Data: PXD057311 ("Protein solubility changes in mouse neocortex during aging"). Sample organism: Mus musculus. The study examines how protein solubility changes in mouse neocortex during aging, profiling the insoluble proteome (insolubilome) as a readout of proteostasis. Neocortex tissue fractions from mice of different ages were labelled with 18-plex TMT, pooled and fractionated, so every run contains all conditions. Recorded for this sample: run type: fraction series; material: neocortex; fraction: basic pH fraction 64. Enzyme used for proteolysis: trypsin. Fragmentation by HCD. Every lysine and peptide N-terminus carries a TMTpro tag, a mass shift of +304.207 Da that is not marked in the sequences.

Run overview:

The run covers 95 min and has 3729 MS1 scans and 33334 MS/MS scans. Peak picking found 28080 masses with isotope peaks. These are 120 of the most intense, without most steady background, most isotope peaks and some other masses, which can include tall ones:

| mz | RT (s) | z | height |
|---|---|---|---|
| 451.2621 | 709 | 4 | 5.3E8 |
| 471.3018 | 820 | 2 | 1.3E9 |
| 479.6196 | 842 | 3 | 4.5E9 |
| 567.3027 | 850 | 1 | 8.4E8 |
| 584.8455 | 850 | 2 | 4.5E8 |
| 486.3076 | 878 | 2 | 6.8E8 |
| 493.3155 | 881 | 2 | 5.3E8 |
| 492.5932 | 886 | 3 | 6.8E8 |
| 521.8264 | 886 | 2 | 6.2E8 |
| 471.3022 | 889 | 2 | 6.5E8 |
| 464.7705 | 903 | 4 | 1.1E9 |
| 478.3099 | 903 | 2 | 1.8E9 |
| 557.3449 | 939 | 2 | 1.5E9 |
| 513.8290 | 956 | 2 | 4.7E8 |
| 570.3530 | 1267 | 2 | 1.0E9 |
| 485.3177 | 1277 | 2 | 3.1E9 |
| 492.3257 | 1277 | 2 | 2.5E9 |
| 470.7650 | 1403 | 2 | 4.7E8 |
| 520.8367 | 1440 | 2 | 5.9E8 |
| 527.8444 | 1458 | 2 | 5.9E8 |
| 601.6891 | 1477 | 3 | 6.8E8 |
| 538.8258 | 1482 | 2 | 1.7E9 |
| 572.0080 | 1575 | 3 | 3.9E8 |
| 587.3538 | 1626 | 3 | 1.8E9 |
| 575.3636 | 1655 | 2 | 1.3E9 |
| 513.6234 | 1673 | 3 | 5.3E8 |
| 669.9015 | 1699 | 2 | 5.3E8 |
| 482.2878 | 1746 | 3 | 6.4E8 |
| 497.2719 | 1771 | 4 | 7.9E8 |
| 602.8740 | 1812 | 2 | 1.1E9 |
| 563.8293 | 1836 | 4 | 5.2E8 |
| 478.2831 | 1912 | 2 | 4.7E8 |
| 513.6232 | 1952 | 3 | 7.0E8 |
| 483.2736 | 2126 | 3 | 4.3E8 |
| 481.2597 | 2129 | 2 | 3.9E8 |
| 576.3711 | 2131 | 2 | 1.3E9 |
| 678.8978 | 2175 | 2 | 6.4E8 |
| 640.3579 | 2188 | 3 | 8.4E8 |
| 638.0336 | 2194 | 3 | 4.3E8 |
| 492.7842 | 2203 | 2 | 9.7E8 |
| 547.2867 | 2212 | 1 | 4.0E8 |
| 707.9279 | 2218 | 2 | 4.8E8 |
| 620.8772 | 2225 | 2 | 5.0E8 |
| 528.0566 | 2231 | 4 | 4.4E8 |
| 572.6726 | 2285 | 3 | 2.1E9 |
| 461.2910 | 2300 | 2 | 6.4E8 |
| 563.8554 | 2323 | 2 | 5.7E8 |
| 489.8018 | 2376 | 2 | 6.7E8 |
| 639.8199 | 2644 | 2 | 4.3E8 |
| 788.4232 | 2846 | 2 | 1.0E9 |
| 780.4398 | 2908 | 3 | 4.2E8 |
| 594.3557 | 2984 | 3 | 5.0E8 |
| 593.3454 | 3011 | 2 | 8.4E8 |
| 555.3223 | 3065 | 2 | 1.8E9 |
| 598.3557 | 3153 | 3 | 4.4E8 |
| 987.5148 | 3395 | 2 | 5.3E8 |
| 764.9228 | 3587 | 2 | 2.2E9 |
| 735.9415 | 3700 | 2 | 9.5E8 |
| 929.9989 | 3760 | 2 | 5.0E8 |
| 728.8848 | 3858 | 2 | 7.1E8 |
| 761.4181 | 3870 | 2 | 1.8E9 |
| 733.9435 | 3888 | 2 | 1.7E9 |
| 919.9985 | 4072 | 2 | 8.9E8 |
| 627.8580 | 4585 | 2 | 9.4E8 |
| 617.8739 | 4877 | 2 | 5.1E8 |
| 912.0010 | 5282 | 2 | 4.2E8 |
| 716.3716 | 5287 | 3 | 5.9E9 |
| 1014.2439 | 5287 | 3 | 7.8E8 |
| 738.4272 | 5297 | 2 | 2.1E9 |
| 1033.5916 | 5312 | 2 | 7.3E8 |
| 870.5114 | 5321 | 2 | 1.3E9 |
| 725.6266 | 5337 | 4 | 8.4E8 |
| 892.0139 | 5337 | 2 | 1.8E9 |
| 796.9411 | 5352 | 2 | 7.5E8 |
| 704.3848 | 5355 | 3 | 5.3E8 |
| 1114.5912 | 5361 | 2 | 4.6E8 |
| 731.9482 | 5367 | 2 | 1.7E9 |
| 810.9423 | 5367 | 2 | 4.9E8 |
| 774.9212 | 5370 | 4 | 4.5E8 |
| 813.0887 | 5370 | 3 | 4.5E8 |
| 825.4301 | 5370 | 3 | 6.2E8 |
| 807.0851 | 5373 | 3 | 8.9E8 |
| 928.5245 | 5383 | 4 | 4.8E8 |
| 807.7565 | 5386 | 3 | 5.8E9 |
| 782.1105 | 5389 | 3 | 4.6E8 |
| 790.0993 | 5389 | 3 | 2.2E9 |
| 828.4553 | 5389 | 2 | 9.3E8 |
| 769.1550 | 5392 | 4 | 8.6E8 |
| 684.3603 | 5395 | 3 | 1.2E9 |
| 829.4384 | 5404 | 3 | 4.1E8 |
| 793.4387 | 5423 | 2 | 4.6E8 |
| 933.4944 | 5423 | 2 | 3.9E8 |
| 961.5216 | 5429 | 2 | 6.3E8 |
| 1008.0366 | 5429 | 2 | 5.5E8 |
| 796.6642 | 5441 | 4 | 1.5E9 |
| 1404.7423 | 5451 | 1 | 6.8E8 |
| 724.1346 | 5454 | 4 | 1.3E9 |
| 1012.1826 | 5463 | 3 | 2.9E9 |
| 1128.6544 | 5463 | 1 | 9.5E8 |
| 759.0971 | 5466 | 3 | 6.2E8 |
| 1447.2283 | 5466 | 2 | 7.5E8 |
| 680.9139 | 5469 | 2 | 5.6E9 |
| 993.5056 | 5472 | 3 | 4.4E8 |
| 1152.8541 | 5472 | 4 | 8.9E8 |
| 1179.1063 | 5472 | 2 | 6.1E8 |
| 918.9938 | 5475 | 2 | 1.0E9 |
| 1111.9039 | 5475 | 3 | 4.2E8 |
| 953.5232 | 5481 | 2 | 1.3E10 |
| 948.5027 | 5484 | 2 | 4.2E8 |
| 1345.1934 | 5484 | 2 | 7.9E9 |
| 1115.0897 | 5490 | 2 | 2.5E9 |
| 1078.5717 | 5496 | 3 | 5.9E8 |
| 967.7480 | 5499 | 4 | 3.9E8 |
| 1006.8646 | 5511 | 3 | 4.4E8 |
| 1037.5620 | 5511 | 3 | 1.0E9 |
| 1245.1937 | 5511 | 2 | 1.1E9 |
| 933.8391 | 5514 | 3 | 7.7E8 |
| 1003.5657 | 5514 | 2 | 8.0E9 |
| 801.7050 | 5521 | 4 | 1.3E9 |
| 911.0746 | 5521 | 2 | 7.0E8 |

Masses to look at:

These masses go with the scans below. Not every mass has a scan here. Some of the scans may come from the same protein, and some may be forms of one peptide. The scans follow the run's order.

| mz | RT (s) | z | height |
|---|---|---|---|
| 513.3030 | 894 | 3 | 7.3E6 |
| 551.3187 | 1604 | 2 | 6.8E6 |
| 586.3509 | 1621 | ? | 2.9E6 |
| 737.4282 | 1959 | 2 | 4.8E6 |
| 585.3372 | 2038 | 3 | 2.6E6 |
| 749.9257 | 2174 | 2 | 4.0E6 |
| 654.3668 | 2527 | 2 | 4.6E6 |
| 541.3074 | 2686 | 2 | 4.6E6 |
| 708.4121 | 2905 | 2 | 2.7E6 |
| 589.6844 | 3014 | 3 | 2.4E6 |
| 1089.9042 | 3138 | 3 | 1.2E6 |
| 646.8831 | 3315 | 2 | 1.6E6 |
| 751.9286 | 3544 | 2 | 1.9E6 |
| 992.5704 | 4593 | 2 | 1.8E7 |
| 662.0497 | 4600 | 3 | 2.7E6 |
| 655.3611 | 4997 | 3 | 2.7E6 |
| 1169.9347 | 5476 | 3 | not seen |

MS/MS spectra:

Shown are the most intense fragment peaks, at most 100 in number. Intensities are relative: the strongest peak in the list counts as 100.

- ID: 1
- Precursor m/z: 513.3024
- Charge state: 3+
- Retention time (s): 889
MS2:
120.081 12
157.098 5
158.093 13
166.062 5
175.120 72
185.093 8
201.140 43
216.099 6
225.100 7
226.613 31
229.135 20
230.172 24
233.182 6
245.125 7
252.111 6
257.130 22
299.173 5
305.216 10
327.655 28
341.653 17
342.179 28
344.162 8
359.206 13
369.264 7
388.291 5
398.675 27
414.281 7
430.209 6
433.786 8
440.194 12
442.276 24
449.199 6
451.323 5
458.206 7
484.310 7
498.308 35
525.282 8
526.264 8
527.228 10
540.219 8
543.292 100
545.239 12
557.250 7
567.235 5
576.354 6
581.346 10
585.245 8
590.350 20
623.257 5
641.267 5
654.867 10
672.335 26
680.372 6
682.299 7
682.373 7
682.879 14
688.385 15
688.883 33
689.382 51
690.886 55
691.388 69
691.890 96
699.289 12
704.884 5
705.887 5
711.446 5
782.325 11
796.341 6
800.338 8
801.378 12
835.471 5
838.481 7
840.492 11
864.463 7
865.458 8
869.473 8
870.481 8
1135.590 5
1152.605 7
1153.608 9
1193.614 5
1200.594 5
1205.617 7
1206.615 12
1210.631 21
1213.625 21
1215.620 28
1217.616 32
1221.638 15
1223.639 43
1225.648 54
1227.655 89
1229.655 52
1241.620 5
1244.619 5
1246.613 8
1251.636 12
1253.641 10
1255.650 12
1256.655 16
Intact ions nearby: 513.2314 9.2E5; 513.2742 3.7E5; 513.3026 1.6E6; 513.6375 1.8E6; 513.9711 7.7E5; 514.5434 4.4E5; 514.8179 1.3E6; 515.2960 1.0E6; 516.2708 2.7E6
Ions assigned: y1-NH3 = 158.093, y1 = 175.120, y2-NH3 = 245.125, tag ion = 305.216, y3-NH3 = 342.179, y3 = 359.206, b1^2 = 369.264, b2^2 = 433.786, b3^2 = 498.308, y5-H2O = 525.282, y5-NH3 = 526.264, y5 = 543.292, b5-H2O^2 = 581.346, b5^2 = 590.350, y6 = 672.335, y7 = 801.378
Proposed peptides:
1. KEEPSPSR: 0.99

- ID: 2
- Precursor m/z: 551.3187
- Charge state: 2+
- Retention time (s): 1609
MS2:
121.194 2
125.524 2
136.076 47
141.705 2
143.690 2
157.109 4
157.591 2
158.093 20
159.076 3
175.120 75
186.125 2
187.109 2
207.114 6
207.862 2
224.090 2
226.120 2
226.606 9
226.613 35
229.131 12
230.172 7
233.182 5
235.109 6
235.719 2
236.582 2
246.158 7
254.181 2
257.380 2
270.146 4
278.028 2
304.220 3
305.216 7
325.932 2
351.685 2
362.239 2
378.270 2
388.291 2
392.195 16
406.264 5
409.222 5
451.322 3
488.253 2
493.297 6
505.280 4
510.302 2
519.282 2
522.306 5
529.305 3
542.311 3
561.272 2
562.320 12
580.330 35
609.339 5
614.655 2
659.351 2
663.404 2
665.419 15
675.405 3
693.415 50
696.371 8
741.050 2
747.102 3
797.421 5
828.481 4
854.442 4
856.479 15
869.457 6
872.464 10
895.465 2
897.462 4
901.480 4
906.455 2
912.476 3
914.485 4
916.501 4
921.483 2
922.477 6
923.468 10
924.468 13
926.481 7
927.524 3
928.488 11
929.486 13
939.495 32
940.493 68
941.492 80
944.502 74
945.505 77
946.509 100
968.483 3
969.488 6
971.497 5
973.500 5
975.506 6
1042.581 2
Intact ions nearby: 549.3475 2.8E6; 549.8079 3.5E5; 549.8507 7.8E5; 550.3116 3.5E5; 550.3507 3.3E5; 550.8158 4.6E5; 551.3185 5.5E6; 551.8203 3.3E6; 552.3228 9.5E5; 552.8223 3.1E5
Ions assigned: immonium Y = 136.076, y1-H2O = 157.109, y1-NH3 = 158.093, y1 = 175.120, y2-NH3 = 229.131, y2 = 246.158, tag ion = 305.216, a1 = 378.270, y3-NH3 = 392.195, b1 = 406.264, y3 = 409.222, b2 = 493.297, y4-NH3 = 505.280, y4 = 522.306, precursor-H2O^2 = 542.311, b3-H2O = 562.320, b3 = 580.330, y5 = 609.339, a4 = 665.419, b4-H2O = 675.405, b4 = 693.415, y6 = 696.371, a5 = 828.481, b5 = 856.479, b6 = 927.524
Proposed peptides:
1. TSSIYAR: 0.99

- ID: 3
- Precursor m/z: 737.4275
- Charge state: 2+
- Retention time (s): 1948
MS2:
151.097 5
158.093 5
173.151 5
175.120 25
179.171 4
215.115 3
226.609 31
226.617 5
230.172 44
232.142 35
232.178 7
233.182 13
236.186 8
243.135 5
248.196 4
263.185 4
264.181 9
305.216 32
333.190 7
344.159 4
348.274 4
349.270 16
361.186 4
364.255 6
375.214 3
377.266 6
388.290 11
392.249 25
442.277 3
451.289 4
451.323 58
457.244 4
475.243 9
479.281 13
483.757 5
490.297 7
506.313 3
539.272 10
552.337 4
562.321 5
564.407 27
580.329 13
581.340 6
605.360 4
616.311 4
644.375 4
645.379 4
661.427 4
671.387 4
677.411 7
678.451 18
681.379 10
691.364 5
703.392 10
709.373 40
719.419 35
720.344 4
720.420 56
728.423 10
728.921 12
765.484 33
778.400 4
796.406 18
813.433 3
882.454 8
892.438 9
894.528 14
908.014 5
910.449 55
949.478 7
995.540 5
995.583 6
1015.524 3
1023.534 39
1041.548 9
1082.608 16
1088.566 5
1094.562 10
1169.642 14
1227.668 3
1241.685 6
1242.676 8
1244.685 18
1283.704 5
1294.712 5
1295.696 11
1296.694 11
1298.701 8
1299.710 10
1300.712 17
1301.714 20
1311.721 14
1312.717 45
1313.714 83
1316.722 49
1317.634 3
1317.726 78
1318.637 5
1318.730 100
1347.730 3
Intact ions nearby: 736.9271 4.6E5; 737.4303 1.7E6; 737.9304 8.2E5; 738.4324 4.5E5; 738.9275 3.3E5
Ions assigned: tag ion = 305.216, a1 = 364.255, b1 = 392.249, a2 = 451.289, y1 = 451.323, b2 = 479.281, a3 = 552.337, b3-H2O = 562.321, y2 = 564.407, b3 = 580.329, y3-NH3 = 661.427, y3 = 678.451, a4 = 681.379, b4-H2O = 691.364, b4 = 709.373, precursor-H2O^2 = 728.423, precursor-NH3^2 = 728.921, y4 = 765.484, b5-H2O = 778.400, b5 = 796.406, a6 = 882.454, b6-H2O = 892.438, y5 = 894.528, b6 = 910.449, a7 = 995.540, y6 = 995.583, b7 = 1023.534, y7 = 1082.608
Proposed peptides:
1. SSTESNLK: 0.99

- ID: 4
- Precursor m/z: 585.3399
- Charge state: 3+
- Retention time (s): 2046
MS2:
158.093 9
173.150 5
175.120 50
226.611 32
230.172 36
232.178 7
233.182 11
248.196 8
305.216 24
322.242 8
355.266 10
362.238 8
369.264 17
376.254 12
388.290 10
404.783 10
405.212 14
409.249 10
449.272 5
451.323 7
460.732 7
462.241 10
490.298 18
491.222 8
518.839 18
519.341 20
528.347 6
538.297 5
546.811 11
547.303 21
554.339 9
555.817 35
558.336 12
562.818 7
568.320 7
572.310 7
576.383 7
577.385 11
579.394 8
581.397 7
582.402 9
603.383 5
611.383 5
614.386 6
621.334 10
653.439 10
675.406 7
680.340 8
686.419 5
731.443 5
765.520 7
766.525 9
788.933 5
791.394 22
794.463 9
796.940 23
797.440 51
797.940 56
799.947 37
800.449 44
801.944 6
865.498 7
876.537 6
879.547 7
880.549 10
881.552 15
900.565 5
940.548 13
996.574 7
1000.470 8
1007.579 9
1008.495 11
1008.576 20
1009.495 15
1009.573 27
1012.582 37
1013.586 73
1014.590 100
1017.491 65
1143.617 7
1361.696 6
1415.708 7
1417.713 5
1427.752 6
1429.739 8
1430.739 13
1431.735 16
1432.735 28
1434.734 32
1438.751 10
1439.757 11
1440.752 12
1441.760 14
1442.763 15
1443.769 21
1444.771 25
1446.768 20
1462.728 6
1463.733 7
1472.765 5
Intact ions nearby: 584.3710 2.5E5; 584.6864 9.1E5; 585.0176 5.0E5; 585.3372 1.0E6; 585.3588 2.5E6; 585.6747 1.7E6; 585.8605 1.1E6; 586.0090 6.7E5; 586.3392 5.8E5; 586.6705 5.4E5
Ions assigned: y1-NH3 = 158.093, y1 = 175.120, tag ion = 305.216, b1^2 = 369.264, y3 = 405.212, b5^2 = 554.339, b7^2 = 675.406, y7 = 791.394, y9-NH3 = 1000.470, y9 = 1017.491
Proposed peptides:
1. KPEGSLETER: 0.90

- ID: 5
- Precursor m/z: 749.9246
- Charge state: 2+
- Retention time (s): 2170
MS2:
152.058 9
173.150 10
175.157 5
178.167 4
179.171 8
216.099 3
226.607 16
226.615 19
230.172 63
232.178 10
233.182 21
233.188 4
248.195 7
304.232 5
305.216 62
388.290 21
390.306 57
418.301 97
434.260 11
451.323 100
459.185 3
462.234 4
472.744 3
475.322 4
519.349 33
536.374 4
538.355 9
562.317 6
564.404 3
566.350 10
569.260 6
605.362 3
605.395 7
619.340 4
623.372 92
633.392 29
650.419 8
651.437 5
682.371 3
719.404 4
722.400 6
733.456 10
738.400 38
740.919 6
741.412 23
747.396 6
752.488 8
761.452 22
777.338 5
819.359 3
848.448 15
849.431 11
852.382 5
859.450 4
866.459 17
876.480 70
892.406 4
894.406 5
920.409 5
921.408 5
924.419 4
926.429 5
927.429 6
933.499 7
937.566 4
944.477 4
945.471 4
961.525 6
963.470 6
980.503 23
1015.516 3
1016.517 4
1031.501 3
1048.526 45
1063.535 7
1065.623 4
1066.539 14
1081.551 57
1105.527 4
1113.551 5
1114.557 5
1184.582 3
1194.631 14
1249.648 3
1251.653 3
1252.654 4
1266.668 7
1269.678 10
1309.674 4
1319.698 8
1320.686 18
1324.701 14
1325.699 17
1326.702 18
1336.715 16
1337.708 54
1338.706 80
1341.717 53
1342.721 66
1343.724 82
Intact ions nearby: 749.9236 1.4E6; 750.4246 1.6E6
Ions assigned: internal TN = 216.099, tag ion = 305.216, a1 = 390.306, b1 = 418.301, y1 = 451.323, internal TNQD = 459.185, b2 = 519.349, y2 = 566.350, y3-H2O = 605.362, a3 = 605.395, y3 = 623.372, b3 = 633.392, a4 = 733.456, y4 = 738.400, precursor-H2O^2 = 740.919, precursor-NH3^2 = 741.412, b4 = 761.452, y5-H2O = 848.448, y5-NH3 = 849.431, b5-NH3 = 859.450, y5 = 866.459, b5 = 876.480, b6 = 933.499, y6-NH3 = 963.470, y6 = 980.503, b7-NH3 = 1031.501, b7 = 1048.526, y7-H2O = 1063.535, y7 = 1081.551
Proposed peptides:
1. ITNQDGDK: 0.99

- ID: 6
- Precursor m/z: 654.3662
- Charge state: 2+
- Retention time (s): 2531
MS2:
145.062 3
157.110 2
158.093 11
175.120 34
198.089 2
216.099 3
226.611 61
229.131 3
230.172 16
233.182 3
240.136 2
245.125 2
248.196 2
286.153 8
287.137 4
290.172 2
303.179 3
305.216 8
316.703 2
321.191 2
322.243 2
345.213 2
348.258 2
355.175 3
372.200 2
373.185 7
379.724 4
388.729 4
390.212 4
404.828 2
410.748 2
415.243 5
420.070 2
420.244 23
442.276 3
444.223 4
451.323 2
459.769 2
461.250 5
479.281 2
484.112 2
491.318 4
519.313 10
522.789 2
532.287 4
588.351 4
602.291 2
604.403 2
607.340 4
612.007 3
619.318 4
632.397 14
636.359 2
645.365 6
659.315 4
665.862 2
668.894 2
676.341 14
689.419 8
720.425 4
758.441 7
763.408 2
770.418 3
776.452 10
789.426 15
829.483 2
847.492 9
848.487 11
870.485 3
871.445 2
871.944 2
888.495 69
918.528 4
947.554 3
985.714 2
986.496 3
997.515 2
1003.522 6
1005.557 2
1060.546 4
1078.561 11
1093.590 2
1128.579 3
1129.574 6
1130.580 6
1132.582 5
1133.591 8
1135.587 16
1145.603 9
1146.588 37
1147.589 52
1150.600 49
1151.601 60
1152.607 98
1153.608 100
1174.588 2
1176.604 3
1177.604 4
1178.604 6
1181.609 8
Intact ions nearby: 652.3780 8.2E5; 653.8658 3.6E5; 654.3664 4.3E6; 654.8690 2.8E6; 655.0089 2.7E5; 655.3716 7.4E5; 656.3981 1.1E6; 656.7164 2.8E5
Ions assigned: y1-H2O = 157.110, y1-NH3 = 158.093, y1 = 175.120, internal GSA-H2O = 198.089, internal GSA = 216.099, y2-NH3 = 229.131, y3-NH3 = 286.153, internal GSAA = 287.137, y3 = 303.179, tag ion = 305.216, y4-H2O = 372.200, y4-NH3 = 373.185, y4 = 390.212, b1 = 420.244, y5-NH3 = 444.223, y5 = 461.250, a2 = 491.318, b2 = 519.313, y6 = 532.287, y7-NH3 = 602.291, a3 = 604.403, y7 = 619.318, b3 = 632.397, precursor-H2O^2 = 645.365, y8-NH3 = 659.315, y8 = 676.341, b4 = 689.419, b5-H2O = 758.441, b5 = 776.452, y9 = 789.426, b6-H2O = 829.483, b6 = 847.492, y10-H2O = 870.485, y10 = 888.495, b7 = 918.528, b8 = 1005.557
Proposed peptides:
1. DVLGSAASGAR: 0.90

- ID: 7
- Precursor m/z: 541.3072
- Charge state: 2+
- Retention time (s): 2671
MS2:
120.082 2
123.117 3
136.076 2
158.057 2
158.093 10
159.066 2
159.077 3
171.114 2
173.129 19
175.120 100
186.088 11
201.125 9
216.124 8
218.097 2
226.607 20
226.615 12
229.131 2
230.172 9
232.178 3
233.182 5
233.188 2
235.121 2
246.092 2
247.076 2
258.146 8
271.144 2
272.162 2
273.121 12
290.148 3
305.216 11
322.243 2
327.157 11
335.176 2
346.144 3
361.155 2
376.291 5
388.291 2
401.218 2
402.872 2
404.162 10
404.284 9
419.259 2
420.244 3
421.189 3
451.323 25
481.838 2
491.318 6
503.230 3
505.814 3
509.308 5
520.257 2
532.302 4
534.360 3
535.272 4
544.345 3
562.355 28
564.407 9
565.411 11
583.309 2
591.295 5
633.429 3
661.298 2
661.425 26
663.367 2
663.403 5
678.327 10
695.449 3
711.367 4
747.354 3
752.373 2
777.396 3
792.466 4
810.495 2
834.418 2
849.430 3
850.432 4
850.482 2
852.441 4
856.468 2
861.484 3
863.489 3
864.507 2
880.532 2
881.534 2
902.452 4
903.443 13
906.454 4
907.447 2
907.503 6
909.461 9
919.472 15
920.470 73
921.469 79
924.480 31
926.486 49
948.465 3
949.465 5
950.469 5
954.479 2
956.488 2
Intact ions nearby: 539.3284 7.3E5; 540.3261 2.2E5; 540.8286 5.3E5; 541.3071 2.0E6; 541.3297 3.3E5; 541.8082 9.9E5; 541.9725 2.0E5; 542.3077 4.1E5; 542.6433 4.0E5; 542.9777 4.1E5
Ions assigned: y1-NH3 = 158.093, y1 = 175.120, internal SAV = 258.146, y2-NH3 = 273.121, y2 = 290.148, tag ion = 305.216, internal VMD = 346.144, a1 = 376.291, y3-NH3 = 404.162, b1 = 404.284, y3 = 421.189, b2 = 491.318, y4-NH3 = 503.230, y4 = 520.257, precursor-H2O^2 = 532.302, a3 = 534.360, b3-H2O = 544.345, b3 = 562.355, y5 = 591.295, a4 = 633.429, y6-NH3 = 661.298, b4 = 661.425, y6 = 678.327, b5 = 792.466
Proposed peptides:
1. VSAVMDR: 0.99

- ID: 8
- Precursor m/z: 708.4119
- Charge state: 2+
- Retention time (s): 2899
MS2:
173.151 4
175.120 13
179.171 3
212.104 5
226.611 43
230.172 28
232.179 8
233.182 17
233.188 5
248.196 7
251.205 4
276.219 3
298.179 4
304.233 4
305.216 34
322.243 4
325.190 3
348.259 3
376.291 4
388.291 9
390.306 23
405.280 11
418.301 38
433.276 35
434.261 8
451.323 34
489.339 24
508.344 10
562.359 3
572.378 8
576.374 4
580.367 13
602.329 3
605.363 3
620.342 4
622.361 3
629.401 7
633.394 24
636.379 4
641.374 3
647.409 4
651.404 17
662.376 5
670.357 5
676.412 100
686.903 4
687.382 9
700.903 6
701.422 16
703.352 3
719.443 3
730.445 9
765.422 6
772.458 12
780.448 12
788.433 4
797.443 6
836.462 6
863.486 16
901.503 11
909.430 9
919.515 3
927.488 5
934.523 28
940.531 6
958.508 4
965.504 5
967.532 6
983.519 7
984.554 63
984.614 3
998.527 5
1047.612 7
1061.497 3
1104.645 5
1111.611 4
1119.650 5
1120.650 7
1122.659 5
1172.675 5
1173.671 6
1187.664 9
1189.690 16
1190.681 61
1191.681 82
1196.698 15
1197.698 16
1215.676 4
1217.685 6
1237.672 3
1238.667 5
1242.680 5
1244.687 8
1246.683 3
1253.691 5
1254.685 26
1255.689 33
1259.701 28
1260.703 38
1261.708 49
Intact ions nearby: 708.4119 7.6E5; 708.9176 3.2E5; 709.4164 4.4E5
Ions assigned: tag ion = 305.216, a1 = 390.306, b1 = 418.301, y1 = 451.323, b2 = 489.339, y2-H2O = 562.359, b3-CH4SO = 572.378, y2 = 580.367, y3-H2O = 633.394, b3 = 636.379, y3 = 651.404, precursor-CH4SO^2 = 676.412, b4-CH4SO = 701.422, b4 = 765.422, b5-CH4SO = 772.458, y4 = 780.448, b5 = 836.462, y5-CH4SO = 863.486, b6-CH4SO = 901.503, y5 = 927.488, y6-CH4SO = 934.523, b6 = 965.504, y6 = 998.527
Proposed peptides:
1. LAM[Oxidation]EAEK: 0.99

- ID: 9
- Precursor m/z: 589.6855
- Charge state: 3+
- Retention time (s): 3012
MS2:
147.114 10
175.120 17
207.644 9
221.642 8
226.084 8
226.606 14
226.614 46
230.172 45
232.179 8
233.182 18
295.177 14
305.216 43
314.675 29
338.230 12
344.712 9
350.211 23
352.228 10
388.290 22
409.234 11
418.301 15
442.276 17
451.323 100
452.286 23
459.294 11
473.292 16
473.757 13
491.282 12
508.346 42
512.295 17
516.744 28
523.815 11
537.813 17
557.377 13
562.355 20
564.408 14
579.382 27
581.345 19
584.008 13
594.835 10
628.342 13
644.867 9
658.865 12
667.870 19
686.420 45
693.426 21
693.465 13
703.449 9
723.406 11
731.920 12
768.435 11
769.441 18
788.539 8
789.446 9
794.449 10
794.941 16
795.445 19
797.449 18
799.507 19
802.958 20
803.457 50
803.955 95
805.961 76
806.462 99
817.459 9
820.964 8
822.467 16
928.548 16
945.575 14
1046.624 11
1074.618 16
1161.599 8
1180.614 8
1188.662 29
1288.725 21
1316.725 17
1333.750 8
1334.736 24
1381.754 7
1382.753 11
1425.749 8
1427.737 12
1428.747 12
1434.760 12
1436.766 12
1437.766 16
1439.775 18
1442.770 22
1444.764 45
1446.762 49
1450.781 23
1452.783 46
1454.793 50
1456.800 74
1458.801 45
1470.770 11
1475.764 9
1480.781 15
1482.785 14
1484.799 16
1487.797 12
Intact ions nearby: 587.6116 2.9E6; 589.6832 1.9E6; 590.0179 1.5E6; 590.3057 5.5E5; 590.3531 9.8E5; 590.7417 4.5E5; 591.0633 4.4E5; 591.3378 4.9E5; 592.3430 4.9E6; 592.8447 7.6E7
Ions assigned: tag ion = 305.216, b3^2 = 352.228, b1 = 418.301, y1 = 451.323, b5^2 = 473.292, b6^2 = 537.813, b2-NH3 = 557.377, y2-NH3 = 562.355, y2 = 579.382, precursor-NH3^3 = 584.008, b7^2 = 594.835, b8^2 = 658.865, b3-NH3 = 686.420, y3 = 693.426, b3 = 703.449, b4-NH3 = 799.507, y4 = 822.467, b5-NH3 = 928.548, b5 = 945.575, a6 = 1046.624, b6 = 1074.618, b7 = 1188.662, a8 = 1288.725, b8 = 1316.725
Proposed peptides:
1. LREIEENQK: 0.99

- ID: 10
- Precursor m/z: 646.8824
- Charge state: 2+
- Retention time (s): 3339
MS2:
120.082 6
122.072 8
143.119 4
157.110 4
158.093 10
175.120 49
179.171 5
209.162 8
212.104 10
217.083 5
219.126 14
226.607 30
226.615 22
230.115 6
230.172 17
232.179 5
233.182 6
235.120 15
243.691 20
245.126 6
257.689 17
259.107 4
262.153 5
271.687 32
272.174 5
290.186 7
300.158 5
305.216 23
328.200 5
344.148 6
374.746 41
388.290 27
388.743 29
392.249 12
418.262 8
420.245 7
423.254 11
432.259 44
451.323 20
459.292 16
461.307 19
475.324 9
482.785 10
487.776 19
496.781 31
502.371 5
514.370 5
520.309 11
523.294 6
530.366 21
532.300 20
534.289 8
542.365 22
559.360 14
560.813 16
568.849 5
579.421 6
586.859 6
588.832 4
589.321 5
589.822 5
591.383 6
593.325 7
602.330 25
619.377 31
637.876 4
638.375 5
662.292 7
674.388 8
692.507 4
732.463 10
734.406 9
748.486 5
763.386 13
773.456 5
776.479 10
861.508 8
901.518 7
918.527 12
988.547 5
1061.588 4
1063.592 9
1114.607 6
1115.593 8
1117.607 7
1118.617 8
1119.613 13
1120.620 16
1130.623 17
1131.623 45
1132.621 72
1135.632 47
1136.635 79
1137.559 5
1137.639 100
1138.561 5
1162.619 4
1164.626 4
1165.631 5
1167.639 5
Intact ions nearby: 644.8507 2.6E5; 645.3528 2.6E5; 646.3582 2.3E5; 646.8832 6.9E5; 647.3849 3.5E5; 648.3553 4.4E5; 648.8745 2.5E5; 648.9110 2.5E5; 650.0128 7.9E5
Ions assigned: y1-H2O = 157.110, y1-NH3 = 158.093, y1 = 175.120, y2-NH3 = 245.126, y2 = 262.153, tag ion = 305.216, b1 = 392.249, y4 = 432.259, b2 = 520.309, a3 = 591.383, b3 = 619.377, precursor-H2O^2 = 637.876, precursor-NH3^2 = 638.375, y6 = 674.388, b4 = 732.463, y7 = 773.456, b5 = 861.508, y8 = 901.518, b6 = 918.527
Proposed peptides:
1. SQVIEGISR: 0.99

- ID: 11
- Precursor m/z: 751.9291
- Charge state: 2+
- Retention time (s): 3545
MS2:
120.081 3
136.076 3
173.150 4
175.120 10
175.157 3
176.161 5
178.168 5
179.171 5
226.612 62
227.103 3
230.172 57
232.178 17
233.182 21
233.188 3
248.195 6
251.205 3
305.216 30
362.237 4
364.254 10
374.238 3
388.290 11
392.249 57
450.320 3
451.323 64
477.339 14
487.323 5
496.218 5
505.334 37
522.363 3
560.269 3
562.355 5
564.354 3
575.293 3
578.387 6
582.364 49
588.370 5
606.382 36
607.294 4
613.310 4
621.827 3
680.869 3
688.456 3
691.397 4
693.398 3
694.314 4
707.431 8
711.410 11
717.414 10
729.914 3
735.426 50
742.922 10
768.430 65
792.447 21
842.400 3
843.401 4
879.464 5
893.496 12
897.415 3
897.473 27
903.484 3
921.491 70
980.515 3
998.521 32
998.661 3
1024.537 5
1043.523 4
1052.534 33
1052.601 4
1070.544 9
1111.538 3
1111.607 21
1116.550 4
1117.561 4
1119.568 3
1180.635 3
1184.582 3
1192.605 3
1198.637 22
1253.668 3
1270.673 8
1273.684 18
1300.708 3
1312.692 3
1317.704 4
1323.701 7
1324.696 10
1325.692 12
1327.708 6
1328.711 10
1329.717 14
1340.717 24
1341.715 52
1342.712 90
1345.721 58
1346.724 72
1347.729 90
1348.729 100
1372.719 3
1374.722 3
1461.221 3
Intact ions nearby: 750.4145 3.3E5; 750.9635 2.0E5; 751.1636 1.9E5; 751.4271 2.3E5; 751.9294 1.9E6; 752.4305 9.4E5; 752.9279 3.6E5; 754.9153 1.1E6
Ions assigned: tag ion = 305.216, a1 = 364.254, b1 = 392.249, y1 = 451.323, a2 = 477.339, b2-H2O = 487.323, b2 = 505.334, y2-H2O = 564.354, a3 = 578.387, y2 = 582.364, b3-H2O = 588.370, b3 = 606.382, y3-H2O = 693.398, a4 = 707.431, y3 = 711.410, b4-H2O = 717.414, b4 = 735.426, precursor-H2O^2 = 742.922, y4 = 768.430, b5 = 792.447, y5-H2O = 879.464, a6 = 893.496, y5 = 897.473, b6-H2O = 903.484, b6 = 921.491, y6-H2O = 980.515, y6 = 998.521, a7 = 1024.537, b7 = 1052.534, y7 = 1111.607
Proposed peptides:
1. SLTEGEMK: 0.99

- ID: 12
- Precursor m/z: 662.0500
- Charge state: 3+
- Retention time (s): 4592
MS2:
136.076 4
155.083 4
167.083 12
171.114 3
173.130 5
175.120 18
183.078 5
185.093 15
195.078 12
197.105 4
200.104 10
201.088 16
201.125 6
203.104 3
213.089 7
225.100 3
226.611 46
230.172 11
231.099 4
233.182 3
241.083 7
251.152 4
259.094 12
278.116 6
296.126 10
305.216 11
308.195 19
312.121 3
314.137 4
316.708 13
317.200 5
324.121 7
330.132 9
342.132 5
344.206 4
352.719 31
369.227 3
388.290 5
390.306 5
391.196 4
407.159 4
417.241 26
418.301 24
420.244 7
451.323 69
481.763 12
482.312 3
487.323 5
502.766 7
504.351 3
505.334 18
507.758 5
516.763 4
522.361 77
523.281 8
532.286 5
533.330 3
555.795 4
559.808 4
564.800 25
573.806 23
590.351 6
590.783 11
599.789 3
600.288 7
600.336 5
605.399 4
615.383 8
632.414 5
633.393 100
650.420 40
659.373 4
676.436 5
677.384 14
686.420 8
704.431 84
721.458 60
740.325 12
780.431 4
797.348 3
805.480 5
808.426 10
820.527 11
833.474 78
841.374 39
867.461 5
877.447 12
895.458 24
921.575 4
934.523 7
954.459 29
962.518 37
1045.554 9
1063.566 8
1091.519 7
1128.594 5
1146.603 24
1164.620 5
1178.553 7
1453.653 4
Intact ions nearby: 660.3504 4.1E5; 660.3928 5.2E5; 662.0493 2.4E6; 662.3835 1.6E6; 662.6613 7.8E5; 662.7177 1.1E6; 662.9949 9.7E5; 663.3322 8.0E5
Ions assigned: internal VA = 171.114, internal TV-CO = 173.130, internal AE-H2O = 183.078, internal TT-H2O = 185.093, internal QA = 200.104, internal AE = 201.088, internal TV = 201.125, internal TT = 203.104, internal ET-H2O = 213.089, internal ET = 231.099, internal EE-H2O = 241.083, internal EE = 259.094, tag ion = 305.216, internal AEE-H2O = 312.121, y3-NH3^2 = 317.200, internal AEE = 330.132, y4-NH3^2 = 352.719, a1 = 390.306, b1 = 418.301, y1 = 451.323, b2-H2O = 487.323, y2-H2O = 504.351, b2 = 505.334, y2 = 522.361, a3 = 605.399, b3-H2O = 615.383, y3-H2O = 632.414, b3 = 633.393, y3 = 650.420, a4 = 676.436, b4-H2O = 686.420, b4 = 704.431, y4 = 721.458, a5 = 805.480, y5 = 820.527, b5 = 833.474, y6 = 921.575, a6 = 934.523, b6 = 962.518, b7-H2O = 1045.554, b7 = 1063.566, b8-H2O = 1146.603, b8 = 1164.620
Proposed peptides:
1. LSQAEETTVAQAK: 0.99
Looks chimeric with: DLGSMSHLTGYETDR (3+), giving y1 = 175.120, y3 = 391.196, b2 = 533.330, b3 = 590.351, b4 = 677.384, y6 = 740.325, b5 = 808.426, y7 = 841.374, b6 = 895.458, y8 = 954.459, y9 = 1091.519, y10 = 1178.553, y13 = 1453.653

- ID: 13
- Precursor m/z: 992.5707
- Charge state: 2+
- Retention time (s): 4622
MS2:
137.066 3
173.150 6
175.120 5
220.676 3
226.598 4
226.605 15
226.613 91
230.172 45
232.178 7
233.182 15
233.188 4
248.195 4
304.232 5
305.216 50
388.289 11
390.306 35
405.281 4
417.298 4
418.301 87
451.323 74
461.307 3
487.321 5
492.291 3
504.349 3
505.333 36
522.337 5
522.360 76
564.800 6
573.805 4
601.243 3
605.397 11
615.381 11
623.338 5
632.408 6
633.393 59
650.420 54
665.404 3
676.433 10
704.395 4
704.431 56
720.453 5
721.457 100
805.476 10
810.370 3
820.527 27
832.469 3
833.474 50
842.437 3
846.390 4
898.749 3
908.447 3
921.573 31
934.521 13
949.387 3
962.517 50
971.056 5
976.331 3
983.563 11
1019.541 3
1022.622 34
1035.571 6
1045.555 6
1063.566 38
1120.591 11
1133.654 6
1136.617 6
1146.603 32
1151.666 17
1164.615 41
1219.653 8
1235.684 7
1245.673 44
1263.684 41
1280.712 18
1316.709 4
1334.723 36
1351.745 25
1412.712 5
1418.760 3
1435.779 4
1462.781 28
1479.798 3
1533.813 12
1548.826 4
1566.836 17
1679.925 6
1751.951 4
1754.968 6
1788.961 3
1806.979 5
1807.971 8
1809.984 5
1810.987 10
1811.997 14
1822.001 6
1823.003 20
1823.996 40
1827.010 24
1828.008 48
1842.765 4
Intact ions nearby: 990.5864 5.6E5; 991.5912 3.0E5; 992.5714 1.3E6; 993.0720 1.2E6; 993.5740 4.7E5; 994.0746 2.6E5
The same neutral mass as scan 12, at another charge. Shared peaks include that scan's b7, b8, y1, y2, y3, y4, y5 and y6.
Ions assigned: tag ion = 305.216, a1 = 390.306, b1 = 418.301, y1 = 451.323, b2-H2O = 487.321, y2-H2O = 504.349, b2 = 505.333, y2 = 522.360, a3 = 605.397, b3-H2O = 615.381, y3-H2O = 632.408, b3 = 633.393, y3 = 650.420, a4 = 676.433, b4 = 704.431, y4 = 721.457, a5 = 805.476, y5 = 820.527, b5 = 833.474, y6 = 921.573, a6 = 934.521, b6 = 962.517, precursor-H2O^2 = 983.563, y7 = 1022.622, a7 = 1035.571, b7-H2O = 1045.555, b7 = 1063.566, y8-H2O = 1133.654, a8 = 1136.617, b8-H2O = 1146.603, y8 = 1151.666, b8 = 1164.615, a9 = 1235.684, b9-H2O = 1245.673, b9 = 1263.684, y9 = 1280.712, b10-H2O = 1316.709, b10 = 1334.723, y10 = 1351.745, b11 = 1462.781, y11 = 1479.798, b12 = 1533.813, y12-H2O = 1548.826, y12 = 1566.836
Proposed peptides:
1. LSQAEETTVAQAK: 0.99

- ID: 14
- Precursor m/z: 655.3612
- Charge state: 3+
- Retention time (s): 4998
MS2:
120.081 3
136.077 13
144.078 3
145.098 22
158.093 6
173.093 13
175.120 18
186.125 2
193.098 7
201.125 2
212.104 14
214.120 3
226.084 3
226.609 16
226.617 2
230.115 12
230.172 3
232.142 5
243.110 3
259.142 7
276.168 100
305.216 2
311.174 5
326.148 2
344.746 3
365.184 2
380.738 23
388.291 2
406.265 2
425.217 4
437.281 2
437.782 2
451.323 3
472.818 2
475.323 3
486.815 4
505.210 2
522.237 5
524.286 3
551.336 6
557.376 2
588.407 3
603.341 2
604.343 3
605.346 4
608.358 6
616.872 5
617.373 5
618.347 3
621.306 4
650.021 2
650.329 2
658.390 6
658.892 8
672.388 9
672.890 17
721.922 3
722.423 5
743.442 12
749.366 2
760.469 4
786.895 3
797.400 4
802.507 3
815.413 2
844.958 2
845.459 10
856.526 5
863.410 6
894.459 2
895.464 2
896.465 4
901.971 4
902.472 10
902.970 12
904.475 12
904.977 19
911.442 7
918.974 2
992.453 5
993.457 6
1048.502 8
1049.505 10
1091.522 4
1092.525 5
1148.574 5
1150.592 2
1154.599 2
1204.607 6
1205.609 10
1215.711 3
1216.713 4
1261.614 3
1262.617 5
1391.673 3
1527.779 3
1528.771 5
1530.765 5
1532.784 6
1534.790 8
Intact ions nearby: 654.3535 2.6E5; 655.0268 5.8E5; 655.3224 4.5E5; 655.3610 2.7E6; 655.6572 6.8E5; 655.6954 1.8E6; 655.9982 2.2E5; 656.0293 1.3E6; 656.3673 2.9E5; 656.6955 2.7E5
Ions assigned: y1-NH3 = 158.093, y1 = 175.120, y2-NH3 = 259.142, y2 = 276.168, tag ion = 305.216, b4^2 = 380.738, b5^2 = 437.281, b5^2 iso1 = 437.782, b6^2 = 486.815, y4-NH3 = 505.210, y4 = 522.237, b7^2 = 551.336, b2-NH3 = 557.376, b8^2 = 608.358, y5 = 621.306, b9^2 = 672.388, b10^2 = 721.922, b4-NH3 = 743.442, y6 = 749.366, b4 = 760.469, b12^2 = 844.958, b5-NH3 = 856.526, y7 = 863.410, y8 = 992.453, y9 = 1091.522, y9 iso1 = 1092.525, y10 = 1204.607, b8 = 1215.711, b8 iso1 = 1216.713, y13-H2O = 1528.771
Proposed peptides:
1. IRADIVENQVMDTR: 0.99

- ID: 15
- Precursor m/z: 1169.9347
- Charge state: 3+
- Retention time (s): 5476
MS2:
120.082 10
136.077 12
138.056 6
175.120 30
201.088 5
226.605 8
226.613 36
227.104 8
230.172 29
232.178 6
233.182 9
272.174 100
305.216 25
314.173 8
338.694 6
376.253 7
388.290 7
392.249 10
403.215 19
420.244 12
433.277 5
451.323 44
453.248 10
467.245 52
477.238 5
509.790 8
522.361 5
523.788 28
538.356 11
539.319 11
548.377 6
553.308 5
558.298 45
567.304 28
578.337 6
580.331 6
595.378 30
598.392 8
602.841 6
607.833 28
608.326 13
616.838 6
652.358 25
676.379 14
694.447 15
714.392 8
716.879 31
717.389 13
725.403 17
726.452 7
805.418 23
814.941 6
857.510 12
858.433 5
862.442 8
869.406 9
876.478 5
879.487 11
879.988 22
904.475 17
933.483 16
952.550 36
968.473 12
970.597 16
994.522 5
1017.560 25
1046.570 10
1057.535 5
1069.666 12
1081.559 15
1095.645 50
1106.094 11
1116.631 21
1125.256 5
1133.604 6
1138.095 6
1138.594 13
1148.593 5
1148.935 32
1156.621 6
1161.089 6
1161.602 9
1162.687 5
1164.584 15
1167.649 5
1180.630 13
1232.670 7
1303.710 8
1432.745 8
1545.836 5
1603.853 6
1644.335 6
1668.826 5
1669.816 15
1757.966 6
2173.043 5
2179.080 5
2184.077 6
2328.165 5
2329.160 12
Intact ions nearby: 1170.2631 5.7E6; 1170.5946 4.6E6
Ions assigned: immonium F = 120.082, immonium Y = 136.077, tag ion = 305.216, b1 = 392.249, y1 = 451.323, a3 = 580.331, y2 = 598.392, b3 = 608.326, y3 = 726.452, b5 = 869.406, y11^2 = 879.487, y11^2 iso1 = 879.988, b6-CH4SO = 904.475, y5 = 952.550, b6 = 968.473, y13^2 = 994.522, b7-CH4SO = 1017.560, b7 = 1081.559, b8-CH4SO = 1116.631, precursor-CH4SO^3 = 1148.593, y7 = 1162.687, y16^2 = 1164.584, b8 = 1180.630, y11 = 1757.966, y16 = 2328.165, y16 iso1 = 2329.160
Proposed peptides:
1. SSEM[Oxidation]NVLVPQDDDYREFPIPEQFK: 0.99

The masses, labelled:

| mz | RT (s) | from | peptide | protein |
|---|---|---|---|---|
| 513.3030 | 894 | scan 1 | KEEPSPSR | Cap2 |
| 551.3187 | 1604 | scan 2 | TSSIYAR | Smc1a |
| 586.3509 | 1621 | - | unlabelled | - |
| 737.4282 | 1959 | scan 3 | SSTESNLK | Sash1 |
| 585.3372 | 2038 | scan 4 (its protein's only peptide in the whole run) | KPEGSLETER | Palm3 (rests on one peptide) |
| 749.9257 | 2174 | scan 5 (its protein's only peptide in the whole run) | ITNQDGDK | Slc38a1 (rests on one peptide) |
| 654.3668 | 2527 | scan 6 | DVLGSAASGAR | Cadps |
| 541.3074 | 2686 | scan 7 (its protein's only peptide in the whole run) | VSAVMDR | Chmp1a (rests on one peptide) |
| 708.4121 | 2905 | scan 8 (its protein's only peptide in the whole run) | LAM[Oxidation]EAEK | Cacna2d1 (rests on one peptide) |
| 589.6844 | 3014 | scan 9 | LREIEENQK | Smc1a |
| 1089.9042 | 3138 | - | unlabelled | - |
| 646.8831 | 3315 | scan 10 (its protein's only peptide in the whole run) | SQVIEGISR | Pacs1 (rests on one peptide) |
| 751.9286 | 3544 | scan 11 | SLTEGEMK | Sash1 |
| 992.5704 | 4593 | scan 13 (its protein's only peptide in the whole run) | LSQAEETTVAQAK | Akap5 (rests on one peptide) |
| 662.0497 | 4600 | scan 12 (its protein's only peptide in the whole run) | LSQAEETTVAQAK | Akap5 (rests on one peptide) |
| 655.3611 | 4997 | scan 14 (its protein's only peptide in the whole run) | IRADIVENQVMDTR | Gstm1 (rests on one peptide) |
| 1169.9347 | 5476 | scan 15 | SSEM[Oxidation]NVLVPQDDDYREFPIPEQFK | Cap2 |

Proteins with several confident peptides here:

- Scans 1 and 15: 2 peptides of Adenylyl cyclase-associated protein 2 (Cap2, Q9CYT6). These scans cover residues 253-260 and 436-459 of its 476 residues.
- Scans 2 and 9: 2 peptides of Structural maintenance of chromosomes protein 1A (Smc1a, Q9CU62). These scans cover residues 425-433 and 969-975 of its 1233 residues.
- Scans 3 and 11: 2 peptides of SAM and SH3 domain-containing protein 1 (Sash1, P59808). These scans cover residues 380-387 and 742-749 of its 1230 residues.